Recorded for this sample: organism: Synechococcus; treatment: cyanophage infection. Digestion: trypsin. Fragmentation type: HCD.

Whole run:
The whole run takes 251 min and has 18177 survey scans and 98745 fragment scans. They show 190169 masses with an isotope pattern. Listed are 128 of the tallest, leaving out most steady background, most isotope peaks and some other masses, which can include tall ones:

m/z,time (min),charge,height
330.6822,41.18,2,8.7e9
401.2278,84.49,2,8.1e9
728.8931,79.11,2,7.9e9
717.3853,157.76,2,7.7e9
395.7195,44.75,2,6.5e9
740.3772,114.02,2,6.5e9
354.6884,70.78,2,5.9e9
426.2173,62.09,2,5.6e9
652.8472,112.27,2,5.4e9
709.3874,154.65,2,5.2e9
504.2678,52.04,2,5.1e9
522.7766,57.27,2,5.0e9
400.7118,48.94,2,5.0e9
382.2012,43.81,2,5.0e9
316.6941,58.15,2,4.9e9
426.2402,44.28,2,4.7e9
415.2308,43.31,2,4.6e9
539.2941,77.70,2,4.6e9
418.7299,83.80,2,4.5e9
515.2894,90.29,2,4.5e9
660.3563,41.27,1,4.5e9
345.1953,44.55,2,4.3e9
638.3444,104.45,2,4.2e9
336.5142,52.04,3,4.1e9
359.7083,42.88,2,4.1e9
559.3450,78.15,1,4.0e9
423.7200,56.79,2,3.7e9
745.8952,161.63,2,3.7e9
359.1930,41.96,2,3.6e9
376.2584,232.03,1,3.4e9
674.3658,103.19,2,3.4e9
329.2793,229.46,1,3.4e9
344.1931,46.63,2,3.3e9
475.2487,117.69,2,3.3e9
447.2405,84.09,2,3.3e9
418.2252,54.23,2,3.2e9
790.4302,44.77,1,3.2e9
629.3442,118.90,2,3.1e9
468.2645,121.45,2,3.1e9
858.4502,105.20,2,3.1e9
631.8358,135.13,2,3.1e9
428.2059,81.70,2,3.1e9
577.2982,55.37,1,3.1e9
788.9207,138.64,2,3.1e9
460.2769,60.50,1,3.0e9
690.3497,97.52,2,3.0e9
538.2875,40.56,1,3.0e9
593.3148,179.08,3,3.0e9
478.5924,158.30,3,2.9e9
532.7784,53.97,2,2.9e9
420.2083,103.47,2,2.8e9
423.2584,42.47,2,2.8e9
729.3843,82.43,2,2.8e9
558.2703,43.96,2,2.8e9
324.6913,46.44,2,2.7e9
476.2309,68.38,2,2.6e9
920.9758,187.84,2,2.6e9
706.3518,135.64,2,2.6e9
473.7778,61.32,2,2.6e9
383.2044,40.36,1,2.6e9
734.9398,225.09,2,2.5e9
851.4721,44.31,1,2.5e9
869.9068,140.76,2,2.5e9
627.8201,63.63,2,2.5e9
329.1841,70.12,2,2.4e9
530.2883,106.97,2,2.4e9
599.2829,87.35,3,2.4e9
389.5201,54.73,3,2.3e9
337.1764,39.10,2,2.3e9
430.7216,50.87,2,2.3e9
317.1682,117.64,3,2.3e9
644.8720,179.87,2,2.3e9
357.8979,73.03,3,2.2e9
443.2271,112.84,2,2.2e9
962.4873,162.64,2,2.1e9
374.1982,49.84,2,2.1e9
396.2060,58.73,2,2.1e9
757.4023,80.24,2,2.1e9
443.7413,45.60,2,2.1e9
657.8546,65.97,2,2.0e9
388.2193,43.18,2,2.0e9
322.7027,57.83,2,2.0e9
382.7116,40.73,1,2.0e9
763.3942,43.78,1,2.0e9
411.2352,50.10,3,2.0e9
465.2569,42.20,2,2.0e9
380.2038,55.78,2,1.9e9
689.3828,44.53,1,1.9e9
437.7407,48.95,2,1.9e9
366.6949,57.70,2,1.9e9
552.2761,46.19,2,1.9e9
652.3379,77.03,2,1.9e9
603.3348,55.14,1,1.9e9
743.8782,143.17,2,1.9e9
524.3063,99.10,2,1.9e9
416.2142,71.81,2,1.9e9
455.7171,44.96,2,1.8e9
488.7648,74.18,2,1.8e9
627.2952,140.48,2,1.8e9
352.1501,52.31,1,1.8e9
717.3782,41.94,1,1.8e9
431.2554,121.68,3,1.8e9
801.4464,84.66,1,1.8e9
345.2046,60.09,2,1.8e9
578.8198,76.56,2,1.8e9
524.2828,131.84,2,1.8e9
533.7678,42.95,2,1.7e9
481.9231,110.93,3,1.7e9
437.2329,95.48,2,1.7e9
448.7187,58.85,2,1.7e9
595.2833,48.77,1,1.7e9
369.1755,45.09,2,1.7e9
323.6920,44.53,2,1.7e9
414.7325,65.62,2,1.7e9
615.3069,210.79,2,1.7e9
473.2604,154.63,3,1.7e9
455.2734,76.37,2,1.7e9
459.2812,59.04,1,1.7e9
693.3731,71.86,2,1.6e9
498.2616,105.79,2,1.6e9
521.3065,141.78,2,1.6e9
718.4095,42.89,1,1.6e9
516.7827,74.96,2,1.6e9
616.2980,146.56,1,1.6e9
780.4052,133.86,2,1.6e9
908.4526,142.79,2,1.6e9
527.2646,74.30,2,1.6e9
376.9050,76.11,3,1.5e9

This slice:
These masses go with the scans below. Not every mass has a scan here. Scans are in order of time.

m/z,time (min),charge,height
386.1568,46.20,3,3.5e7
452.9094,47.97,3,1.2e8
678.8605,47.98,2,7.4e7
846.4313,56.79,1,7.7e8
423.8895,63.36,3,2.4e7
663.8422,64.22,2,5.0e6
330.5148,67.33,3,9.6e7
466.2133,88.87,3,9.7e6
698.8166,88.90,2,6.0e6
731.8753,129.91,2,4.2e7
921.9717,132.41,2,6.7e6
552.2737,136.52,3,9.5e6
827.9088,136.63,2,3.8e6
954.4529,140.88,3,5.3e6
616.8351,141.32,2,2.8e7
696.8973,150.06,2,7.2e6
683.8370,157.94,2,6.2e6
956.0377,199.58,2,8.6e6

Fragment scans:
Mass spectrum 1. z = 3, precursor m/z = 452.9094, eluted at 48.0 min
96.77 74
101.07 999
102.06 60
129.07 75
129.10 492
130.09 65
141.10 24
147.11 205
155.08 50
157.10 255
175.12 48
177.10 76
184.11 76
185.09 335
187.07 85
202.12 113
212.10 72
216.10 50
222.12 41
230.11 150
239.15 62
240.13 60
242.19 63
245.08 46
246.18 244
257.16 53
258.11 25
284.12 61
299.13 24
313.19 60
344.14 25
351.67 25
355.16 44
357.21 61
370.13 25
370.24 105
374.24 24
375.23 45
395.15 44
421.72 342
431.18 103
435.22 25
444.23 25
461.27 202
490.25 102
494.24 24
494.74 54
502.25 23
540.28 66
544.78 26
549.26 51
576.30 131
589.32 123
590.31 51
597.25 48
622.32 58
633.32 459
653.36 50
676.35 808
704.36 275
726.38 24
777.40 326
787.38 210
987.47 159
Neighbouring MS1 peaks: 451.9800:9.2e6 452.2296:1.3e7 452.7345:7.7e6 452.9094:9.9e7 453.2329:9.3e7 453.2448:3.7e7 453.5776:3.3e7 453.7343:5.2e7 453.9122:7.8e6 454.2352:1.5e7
Fragment matches:
y1 147.11
y2 246.18
y3 374.24
y4 461.27
y5 576.30
y6 633.32
y7 704.36
y10 987.47
y10^2 494.24
y12^2 622.32
b2 242.19
b3 370.24
b6 653.36
y1-H2O 129.10
y1-NH3 130.09
y3-NH3 357.21
y11-H2O^2 549.26
GEA internal 258.11
PGE internal 284.12
PGEA internal 355.16
imm(Q) 101.07
imm(E) 102.06
Top candidate: LKQPGEAGDSQVK, near certain

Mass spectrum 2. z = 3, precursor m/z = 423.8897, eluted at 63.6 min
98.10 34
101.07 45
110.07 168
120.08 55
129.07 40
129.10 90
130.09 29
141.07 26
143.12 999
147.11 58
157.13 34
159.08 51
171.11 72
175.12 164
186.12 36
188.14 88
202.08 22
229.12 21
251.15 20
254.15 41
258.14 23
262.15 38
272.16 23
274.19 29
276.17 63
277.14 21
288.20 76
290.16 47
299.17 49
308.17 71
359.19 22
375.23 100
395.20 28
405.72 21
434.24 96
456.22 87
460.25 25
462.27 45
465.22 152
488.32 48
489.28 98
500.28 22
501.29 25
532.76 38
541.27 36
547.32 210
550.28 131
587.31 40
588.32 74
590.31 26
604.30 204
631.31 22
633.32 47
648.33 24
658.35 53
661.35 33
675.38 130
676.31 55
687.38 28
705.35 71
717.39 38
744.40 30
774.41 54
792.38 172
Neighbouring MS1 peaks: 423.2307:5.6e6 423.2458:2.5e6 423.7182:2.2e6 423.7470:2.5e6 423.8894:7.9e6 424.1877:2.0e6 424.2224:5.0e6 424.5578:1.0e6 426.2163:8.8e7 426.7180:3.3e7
Fragment matches:
y1 175.12
y2 274.19
y3 375.23
y4 462.27
y6 648.33
y7 705.35
y8 792.38
y9^2 465.22
y11^2 550.28
b2 171.11
y9-H2O^2 456.22
y11-H2O^2 541.27
a2 143.12
SGG internal 202.08
LH internal 251.15
GLH internal 308.17
GLHS internal 395.20
imm(H) 110.07
Top candidate: GIGLHSGGESTVR, near certain

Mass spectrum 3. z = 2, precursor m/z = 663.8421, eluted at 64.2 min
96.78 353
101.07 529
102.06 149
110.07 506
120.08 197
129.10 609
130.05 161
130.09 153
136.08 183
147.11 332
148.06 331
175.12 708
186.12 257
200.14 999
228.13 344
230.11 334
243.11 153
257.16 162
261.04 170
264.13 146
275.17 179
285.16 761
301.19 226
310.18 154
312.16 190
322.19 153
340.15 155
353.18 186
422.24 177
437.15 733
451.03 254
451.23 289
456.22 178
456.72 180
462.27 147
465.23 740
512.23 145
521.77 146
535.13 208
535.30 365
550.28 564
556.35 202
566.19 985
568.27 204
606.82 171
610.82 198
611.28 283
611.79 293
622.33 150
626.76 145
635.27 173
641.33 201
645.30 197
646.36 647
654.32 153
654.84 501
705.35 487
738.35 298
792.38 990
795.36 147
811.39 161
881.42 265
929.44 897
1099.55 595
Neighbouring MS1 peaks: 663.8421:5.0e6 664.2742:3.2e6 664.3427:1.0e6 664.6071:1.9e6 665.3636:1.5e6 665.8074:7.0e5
Against scan 2, this peptide measures about 57.02 Da heavier. Shared peaks include scan 2's y1, y4, y7, y8, y9^2 and y11^2. Shifted by that mass: that scan's b2 to 228.13.
Fragment matches:
y1 175.12
y4 462.27
y7 705.35
y7^2 353.18
y8 792.38
y9 929.44
y9^2 465.23
y10^2 521.77
y11 1099.55
y11^2 550.28
y12^2 606.82
b2 228.13
b3 285.16
b5 535.30
b6 622.33
y9-H2O^2 456.22
a2 200.14
a3 257.16
precursor-H2O^2 654.84
imm(E) 102.06
imm(H) 110.07
y9-H2O^2 iso1 456.72
Top candidate: [Carbamidomethyl]-GIGLHSGGESTVR, very likely

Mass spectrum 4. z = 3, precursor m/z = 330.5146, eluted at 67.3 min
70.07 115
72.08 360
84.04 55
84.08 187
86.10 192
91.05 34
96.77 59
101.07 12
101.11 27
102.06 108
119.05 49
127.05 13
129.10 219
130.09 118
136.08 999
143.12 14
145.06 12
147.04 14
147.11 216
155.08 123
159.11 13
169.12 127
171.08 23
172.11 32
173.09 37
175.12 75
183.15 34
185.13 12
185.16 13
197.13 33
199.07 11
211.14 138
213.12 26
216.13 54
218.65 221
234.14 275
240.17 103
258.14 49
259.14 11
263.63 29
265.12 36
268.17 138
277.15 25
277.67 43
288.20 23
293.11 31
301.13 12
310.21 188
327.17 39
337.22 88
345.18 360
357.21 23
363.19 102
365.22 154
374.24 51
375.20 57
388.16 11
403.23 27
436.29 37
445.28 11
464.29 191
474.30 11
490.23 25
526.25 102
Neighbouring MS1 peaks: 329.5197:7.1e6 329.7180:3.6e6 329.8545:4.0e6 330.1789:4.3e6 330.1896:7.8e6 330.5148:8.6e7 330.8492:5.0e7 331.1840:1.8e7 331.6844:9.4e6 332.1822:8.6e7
Fragment matches: no assignments
Top candidate: unknown

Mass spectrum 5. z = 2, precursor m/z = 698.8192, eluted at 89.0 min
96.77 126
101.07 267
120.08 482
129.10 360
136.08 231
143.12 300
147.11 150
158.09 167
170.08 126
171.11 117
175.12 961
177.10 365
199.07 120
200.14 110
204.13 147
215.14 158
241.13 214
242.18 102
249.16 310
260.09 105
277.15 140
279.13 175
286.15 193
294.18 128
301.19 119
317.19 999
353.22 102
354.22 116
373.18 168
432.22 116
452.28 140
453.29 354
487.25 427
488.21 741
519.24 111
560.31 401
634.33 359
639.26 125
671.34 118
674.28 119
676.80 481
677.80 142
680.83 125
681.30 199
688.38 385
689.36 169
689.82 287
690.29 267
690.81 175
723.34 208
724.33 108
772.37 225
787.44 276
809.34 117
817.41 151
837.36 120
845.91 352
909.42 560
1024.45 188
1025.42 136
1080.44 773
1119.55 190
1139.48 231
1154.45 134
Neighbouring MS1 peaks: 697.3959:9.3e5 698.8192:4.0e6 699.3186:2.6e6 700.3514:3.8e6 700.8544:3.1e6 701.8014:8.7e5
Fragment matches:
y1 175.12
y3 317.19
y4 432.22
y6 723.34
y7 909.42
y8 1024.45
y9 1139.48
b3 373.18
b4 488.21
b5 674.28
b6 837.36
b8 1080.44
y1-NH3 158.09
b2-NH3 241.13
precursor-H2O^2 689.82
precursor-NH3^2 690.29
imm(Q) 101.07
imm(Y) 136.08
Top candidate: TRDDWYQDAAR, near certain

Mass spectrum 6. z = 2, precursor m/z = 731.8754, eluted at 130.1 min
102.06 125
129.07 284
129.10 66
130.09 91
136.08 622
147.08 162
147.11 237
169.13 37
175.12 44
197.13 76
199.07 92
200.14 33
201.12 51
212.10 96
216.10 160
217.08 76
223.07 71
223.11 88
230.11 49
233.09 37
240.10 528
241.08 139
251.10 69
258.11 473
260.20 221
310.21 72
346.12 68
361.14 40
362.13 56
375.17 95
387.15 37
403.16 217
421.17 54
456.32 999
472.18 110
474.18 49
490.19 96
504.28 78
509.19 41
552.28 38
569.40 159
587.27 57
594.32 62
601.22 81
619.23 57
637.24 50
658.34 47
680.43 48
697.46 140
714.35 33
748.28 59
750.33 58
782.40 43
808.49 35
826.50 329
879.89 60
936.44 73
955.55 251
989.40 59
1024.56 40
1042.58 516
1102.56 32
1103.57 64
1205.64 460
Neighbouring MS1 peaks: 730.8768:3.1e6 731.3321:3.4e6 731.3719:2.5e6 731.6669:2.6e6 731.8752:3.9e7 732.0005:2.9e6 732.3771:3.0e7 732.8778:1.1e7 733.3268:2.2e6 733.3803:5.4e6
Fragment matches:
y1 147.11
y2 260.20
y4 456.32
y5 569.40
y6 697.46
y7 826.50
y8 955.55
y9 1042.58
y10 1205.64
b2 258.11
b3 421.17
b5 637.24
y1-H2O 129.10
y1-NH3 130.09
y6-NH3 680.43
y7-H2O 808.49
y9-H2O 1024.56
y10-H2O^2 594.32
y11-H2O^2 658.34
b2-H2O 240.10
b2-NH3 241.08
b3-H2O 403.16
b4-H2O 490.19
b5-H2O 619.23
b6-H2O 748.28
a1 102.06
a2 230.11
PV-CO internal 169.13
PV internal 197.13
SE-H2O internal 199.07
SE internal 217.08
YS-CO internal 223.11
YS-H2O internal 233.09
YS internal 251.10
LPV internal 310.21
SEE internal 346.12
EEQ internal 387.15
SEEQ internal 474.18
YSEE internal 509.19
imm(Y) 136.08
Top candidate: EQYSEEQLPVIK, near certain

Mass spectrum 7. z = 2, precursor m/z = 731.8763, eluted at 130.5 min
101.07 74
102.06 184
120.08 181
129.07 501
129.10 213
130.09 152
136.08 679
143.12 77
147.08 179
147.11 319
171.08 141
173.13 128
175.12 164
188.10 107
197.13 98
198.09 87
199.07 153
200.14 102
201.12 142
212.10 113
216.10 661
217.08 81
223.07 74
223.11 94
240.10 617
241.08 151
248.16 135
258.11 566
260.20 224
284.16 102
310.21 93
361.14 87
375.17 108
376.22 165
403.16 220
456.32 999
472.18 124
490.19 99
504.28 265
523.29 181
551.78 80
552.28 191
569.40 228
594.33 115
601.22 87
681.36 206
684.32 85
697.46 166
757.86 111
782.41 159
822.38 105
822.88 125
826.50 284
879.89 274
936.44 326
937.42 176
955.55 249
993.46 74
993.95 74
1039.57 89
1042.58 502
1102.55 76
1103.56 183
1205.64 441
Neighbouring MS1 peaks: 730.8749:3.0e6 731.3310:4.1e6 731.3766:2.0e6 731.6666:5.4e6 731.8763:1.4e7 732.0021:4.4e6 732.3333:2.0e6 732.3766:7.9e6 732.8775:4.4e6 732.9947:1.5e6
The same precursor as scan 6 and at about the same time. The peaks in common include scan 6's y2, y4, y5, y6, y7, y8, y9 and y10.
Fragment matches:
y1 147.11
y2 260.20
y4 456.32
y5 569.40
y6 697.46
y7 826.50
y8 955.55
y9 1042.58
y10 1205.64
b2 258.11
y1-H2O 129.10
y1-NH3 130.09
b2-H2O 240.10
b2-NH3 241.08
b3-H2O 403.16
b4-H2O 490.19
a1 102.06
PV internal 197.13
SE-H2O internal 199.07
SE internal 217.08
LPV internal 310.21
imm(Q) 101.07
imm(Y) 136.08
Top candidate: EQYSEEQLPVIK, near certain

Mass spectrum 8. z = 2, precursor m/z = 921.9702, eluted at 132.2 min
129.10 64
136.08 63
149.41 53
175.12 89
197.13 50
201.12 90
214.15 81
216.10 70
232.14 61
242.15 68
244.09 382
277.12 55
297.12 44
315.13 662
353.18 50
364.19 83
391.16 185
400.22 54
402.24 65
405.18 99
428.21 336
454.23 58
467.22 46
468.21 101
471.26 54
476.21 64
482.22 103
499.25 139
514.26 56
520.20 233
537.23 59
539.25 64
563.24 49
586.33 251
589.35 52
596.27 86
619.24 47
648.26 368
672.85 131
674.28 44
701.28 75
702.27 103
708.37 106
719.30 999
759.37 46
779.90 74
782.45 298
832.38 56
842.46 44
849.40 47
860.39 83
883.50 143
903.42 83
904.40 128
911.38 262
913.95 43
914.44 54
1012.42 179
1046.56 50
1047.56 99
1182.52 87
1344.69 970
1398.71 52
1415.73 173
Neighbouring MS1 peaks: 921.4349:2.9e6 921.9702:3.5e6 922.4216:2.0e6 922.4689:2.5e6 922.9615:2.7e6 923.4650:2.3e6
Fragment matches:
y1 175.12
y2 232.14
y6 586.33
y8 782.45
y9 883.50
y10 1046.56
y13 1344.69
y13^2 672.85
y14 1415.73
y14^2 708.37
b2 244.09
b3 315.13
b4 428.21
b5 499.25
y14-NH3 1398.71
b3-H2O 297.12
a2 216.10
a4 400.22
a5 471.26
PV internal 197.13
NYTP internal 476.21
PSNYT internal 563.24
imm(Y) 136.08
Top candidate: [Carbamidomethyl]-GEALAPSNYTPVPSAVGR, toss-up; alternatively GE[Carbamidomethyl]ALAPSNYTPVPSAVGR, long shot
The site of the modification is ambiguous.

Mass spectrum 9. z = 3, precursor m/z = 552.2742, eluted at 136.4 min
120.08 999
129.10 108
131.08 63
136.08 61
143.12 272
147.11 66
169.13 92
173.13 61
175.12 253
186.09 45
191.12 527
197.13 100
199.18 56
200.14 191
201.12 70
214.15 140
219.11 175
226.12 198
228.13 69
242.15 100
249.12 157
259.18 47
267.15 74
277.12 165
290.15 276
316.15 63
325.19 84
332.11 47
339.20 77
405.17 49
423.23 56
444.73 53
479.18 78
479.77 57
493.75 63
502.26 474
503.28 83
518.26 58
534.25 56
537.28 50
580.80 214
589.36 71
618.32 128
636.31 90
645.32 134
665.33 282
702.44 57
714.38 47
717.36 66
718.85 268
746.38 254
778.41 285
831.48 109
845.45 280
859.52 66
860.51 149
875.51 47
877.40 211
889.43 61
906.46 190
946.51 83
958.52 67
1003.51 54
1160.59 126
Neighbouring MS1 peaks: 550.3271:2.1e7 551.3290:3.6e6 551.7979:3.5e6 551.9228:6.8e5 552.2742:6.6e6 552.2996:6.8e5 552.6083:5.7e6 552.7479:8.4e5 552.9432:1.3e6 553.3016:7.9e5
Fragment matches:
y1 175.12
y5 618.32
y6 746.38
y7 845.45
y7^2 423.23
y8 958.52
y8^2 479.77
y9^2 537.28
y10 1160.59
y10^2 580.80
y11^2 645.32
y12^2 718.85
b2 219.11
y11-H2O^2 636.31
a2 191.12
AK internal 200.14
VQ internal 228.13
FE-CO internal 249.12
FE internal 277.12
SDI internal 316.15
ESD internal 332.11
FESD internal 479.18
imm(F) 120.08
Top candidate: AFFESDIVQDEAKR, near certain

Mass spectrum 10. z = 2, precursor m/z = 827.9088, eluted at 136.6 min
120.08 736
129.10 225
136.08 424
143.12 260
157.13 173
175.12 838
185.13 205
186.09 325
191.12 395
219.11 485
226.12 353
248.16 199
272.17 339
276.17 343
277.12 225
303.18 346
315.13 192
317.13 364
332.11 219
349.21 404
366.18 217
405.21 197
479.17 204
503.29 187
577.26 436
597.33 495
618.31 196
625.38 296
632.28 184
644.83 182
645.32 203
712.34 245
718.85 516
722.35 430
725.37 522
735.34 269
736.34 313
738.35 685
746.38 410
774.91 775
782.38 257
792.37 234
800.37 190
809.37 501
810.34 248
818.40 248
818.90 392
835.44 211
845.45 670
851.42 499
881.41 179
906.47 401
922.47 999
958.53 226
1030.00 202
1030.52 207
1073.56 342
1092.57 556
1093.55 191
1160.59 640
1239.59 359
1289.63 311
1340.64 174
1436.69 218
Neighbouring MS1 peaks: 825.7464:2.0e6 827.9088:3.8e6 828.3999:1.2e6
The same neutral mass as scan 9, in a different charge state and at about the same time. Shared peaks include that scan's y1, y5, y6, y7, y8, y10, y11^2 and y12^2.
Fragment matches:
y1 175.12
y4 503.29
y5 618.31
y6 746.38
y7 845.45
y8 958.53
y9 1073.56
y10 1160.59
y11 1289.63
y11^2 645.32
y12 1436.69
y12^2 718.85
b2 219.11
b3 366.18
b7-H2O 792.37
a2 191.12
precursor-H2O^2 818.90
ESD internal 332.11
FESD internal 479.17
imm(F) 120.08
Top candidate: AFFESDIVQDEAKR, near certain

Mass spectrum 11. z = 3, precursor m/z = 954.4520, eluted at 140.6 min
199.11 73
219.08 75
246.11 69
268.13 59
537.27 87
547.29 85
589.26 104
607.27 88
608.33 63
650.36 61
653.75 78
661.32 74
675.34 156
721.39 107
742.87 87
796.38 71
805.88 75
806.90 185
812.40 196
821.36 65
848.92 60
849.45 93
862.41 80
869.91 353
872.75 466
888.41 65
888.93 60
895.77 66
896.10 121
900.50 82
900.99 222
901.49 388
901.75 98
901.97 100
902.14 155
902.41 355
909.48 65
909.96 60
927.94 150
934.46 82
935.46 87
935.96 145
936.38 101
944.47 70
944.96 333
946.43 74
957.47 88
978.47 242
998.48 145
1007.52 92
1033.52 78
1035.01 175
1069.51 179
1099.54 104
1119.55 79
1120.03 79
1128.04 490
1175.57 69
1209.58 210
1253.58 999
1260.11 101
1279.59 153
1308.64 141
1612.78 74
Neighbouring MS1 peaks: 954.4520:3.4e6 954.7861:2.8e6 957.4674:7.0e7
Fragment matches:
y5 547.29
y6 675.34
y7 812.40
y8 998.48
y9 1069.51
y13^2 742.87
y15 1612.78
y15^2 806.90
y17^2 927.94
y18^2 978.47
y19^2 1035.01
y20^2 1099.54
y21^2 1128.04
y22^2 1209.58
y23^2 1260.11
y24^2 1308.64
y24^3 872.75
b3 246.11
b6 607.27
y16-NH3^2 862.41
b6-H2O 589.26
b9-H2O 888.41
PTYGEL internal 661.32
Top candidate: SASPTYGELTNQGASTNIAWHQASVDR, near certain

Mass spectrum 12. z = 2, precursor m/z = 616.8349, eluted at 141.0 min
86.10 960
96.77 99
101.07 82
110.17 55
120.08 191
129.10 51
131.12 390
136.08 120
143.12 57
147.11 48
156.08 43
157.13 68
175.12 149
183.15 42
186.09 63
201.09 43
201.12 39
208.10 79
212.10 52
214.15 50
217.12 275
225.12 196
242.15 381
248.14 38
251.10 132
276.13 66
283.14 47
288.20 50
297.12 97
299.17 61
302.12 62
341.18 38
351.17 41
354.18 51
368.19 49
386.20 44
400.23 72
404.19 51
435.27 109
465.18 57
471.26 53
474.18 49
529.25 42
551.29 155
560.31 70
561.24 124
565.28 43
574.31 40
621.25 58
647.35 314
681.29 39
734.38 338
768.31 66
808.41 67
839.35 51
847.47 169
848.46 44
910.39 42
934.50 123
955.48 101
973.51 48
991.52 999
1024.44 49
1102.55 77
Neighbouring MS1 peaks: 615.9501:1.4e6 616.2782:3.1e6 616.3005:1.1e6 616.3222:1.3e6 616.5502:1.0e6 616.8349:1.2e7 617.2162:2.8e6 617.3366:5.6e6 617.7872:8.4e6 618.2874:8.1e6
Fragment matches:
y1 175.12
y2 288.20
y3 435.27
y5 647.35
y6 734.38
y7 847.47
y8 934.50
y9 991.52
b2 242.15
b3 299.17
b4 386.20
y9-H2O 973.51
y10-NH3 1102.55
y10-H2O^2 551.29
b2-NH3 225.12
b4-H2O 368.19
a2 214.15
QG internal 186.09
SL internal 201.12
imm(L/I) 86.10
imm(Q) 101.07
imm(F) 120.08
Top candidate: LQGSLSPDFIR, near certain

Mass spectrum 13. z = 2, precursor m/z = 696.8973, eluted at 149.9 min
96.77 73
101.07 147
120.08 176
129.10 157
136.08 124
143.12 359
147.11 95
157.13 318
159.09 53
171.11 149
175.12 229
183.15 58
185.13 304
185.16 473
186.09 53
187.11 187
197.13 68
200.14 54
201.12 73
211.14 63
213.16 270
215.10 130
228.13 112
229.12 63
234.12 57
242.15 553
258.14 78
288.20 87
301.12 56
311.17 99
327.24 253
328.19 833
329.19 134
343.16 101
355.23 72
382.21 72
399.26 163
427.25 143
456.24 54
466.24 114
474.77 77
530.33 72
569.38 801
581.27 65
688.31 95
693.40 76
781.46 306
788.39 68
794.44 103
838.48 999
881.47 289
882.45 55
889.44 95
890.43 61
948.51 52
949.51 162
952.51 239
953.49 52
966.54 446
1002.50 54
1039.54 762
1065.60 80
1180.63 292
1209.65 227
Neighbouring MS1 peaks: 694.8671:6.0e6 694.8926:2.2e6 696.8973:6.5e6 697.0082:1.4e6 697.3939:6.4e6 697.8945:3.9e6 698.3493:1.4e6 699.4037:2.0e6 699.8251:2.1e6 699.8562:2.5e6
Fragment matches:
y1 175.12
y2 288.20
y5 569.38
y7 781.46
y8 838.48
y9 966.54
y10 1065.60
y11 1180.63
b2 213.16
b3 328.19
b4 427.25
y9-NH3 949.51
y9-H2O^2 474.77
a2 185.16
a4 399.26
QG internal 186.09
DV-CO internal 187.11
VQ-CO internal 200.14
ID-CO internal 201.12
DV internal 215.10
VQ internal 228.13
ID internal 229.12
DVQ internal 343.16
VQGP internal 382.21
IDVQ internal 456.24
imm(Q) 101.07
Top candidate: VIDVQGPDPALLR, near certain
Another precursor seems to contribute: ALGISASTYAQALK/2 at m/z 697.39, with y1 147.11, b2 185.13, b3 242.15, b4 355.23, y5 530.33, y7 794.44, y8 881.47, y9 952.51, y10 1039.54, y12 1209.65

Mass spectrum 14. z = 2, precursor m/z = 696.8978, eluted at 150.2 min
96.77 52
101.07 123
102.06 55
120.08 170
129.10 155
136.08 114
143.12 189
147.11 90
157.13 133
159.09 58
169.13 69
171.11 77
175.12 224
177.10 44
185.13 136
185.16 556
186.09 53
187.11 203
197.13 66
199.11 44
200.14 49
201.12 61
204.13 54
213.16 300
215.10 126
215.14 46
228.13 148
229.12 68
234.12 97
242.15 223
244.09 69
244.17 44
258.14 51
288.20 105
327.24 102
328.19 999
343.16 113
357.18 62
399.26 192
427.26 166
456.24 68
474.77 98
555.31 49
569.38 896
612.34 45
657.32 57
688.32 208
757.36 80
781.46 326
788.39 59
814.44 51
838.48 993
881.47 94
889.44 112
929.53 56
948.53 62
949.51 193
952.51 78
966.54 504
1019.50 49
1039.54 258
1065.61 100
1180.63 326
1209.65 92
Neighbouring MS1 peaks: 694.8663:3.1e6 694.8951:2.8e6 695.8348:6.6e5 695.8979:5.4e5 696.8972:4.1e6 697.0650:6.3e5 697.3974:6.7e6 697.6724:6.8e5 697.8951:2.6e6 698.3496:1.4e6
Same precursor as scan 13 and at about the same time. Recurring here: scan 13's y1, y2, y5, y7, y8, y9, y10 and y11.
Fragment matches:
y1 175.12
y2 288.20
y5 569.38
y7 781.46
y8 838.48
y9 966.54
y10 1065.61
y11 1180.63
b2 213.16
b3 328.19
b4 427.26
b5 555.31
b6 612.34
y9-H2O 948.53
y9-NH3 949.51
y9-H2O^2 474.77
a2 185.16
a4 399.26
AL-CO internal 157.13
AL internal 185.13
QG internal 186.09
DV-CO internal 187.11
VQ-CO internal 200.14
ID-CO internal 201.12
DV internal 215.10
VQ internal 228.13
ID internal 229.12
DVQ internal 343.16
IDVQ internal 456.24
imm(Q) 101.07
Top candidate: VIDVQGPDPALLR, near certain

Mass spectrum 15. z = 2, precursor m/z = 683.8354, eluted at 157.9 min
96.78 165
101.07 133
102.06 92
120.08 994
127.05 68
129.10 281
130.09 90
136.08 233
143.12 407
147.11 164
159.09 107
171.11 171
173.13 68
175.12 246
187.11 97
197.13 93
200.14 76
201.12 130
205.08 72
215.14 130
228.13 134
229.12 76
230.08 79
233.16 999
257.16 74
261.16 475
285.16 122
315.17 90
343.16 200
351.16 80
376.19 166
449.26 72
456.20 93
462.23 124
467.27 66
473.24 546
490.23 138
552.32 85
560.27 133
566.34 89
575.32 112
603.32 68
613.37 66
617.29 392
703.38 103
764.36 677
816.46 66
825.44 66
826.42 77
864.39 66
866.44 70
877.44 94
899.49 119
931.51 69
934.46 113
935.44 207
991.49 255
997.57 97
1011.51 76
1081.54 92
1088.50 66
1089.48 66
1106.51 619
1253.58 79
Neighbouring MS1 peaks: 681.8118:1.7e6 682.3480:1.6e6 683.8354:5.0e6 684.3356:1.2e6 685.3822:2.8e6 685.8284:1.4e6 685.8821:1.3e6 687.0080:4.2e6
Fragment matches:
y1 147.11
y4 473.24
y5 560.27
y6 617.29
y7 764.36
y8 877.44
y9 934.46
y12 1253.58
b2 261.16
b3 376.19
b5 490.23
b6 603.32
b10 991.49
b11 1106.51
y1-H2O 129.10
y1-NH3 130.09
y11-NH3 1089.48
b11-H2O 1088.50
a2 233.16
a5 462.23
a6 575.32
GI-CO internal 143.12
GI internal 171.11
GGI internal 228.13
DN internal 230.08
DGGI internal 343.16
imm(F) 120.08
Top candidate: LFDGGIFGSPDNK, near certain

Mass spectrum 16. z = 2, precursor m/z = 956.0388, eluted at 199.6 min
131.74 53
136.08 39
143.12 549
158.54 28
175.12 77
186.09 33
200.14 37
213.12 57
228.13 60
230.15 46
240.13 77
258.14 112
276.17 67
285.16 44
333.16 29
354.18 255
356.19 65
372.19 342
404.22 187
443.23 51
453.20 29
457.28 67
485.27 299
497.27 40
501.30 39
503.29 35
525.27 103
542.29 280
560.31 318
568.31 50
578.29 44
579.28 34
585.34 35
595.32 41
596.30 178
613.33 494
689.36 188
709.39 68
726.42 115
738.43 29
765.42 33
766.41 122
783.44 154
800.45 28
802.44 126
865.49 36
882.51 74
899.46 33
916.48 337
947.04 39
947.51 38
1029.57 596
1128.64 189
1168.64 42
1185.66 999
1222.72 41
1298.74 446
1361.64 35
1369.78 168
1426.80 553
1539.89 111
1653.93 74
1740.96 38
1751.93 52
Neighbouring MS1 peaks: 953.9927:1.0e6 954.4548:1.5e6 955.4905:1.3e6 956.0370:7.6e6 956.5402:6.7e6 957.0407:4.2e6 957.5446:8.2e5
Fragment matches:
y1 175.12
y2 276.17
y3 404.22
y4 503.29
y5 560.31
y6 689.36
y7 802.44
y8 916.48
y9 1029.57
y10 1128.64
y11 1185.66
y12 1298.74
y13 1369.78
y14 1426.80
y15 1539.89
y16 1653.93
y17 1740.96
b2 258.14
b3 372.19
b4 485.27
b5 542.29
b6 613.33
b7 726.42
b8 783.44
b9 882.51
b12 1222.72
y8-NH3 899.46
y11-NH3 1168.64
b2-H2O 240.13
b3-H2O 354.18
b5-NH3 525.27
b6-H2O 595.32
b6-NH3 596.30
b7-NH3 709.39
b8-H2O 765.42
b8-NH3 766.41
a1 143.12
a2 230.15
a4 457.28
a6 585.34
NL-CO internal 200.14
NL internal 228.13
NLG internal 285.16
NLGA internal 356.19
Top candidate: [Carbamidomethyl]-LSNLGALGVLNLEGVQTR, toss-up

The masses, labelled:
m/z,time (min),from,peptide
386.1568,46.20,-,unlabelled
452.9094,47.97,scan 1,LKQPGEAGDSQVK
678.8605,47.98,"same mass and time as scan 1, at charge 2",LKQPGEAGDSQVK
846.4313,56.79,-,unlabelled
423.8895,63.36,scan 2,GIGLHSGGESTVR
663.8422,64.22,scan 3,[Carbamidomethyl]-GIGLHSGGESTVR
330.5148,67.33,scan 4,unlabelled
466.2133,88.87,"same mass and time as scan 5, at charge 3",TRDDWYQDAAR
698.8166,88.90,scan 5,TRDDWYQDAAR
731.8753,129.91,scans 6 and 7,EQYSEEQLPVIK
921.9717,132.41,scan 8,[Carbamidomethyl]-GEALAPSNYTPVPSAVGR (uncertain)
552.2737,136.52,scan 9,AFFESDIVQDEAKR
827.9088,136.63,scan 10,AFFESDIVQDEAKR
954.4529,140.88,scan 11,SASPTYGELTNQGASTNIAWHQASVDR
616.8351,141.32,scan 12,LQGSLSPDFIR
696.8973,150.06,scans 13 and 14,VIDVQGPDPALLR
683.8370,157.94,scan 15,LFDGGIFGSPDNK
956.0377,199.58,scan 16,[Carbamidomethyl]-LSNLGALGVLNLEGVQTR (only a guess)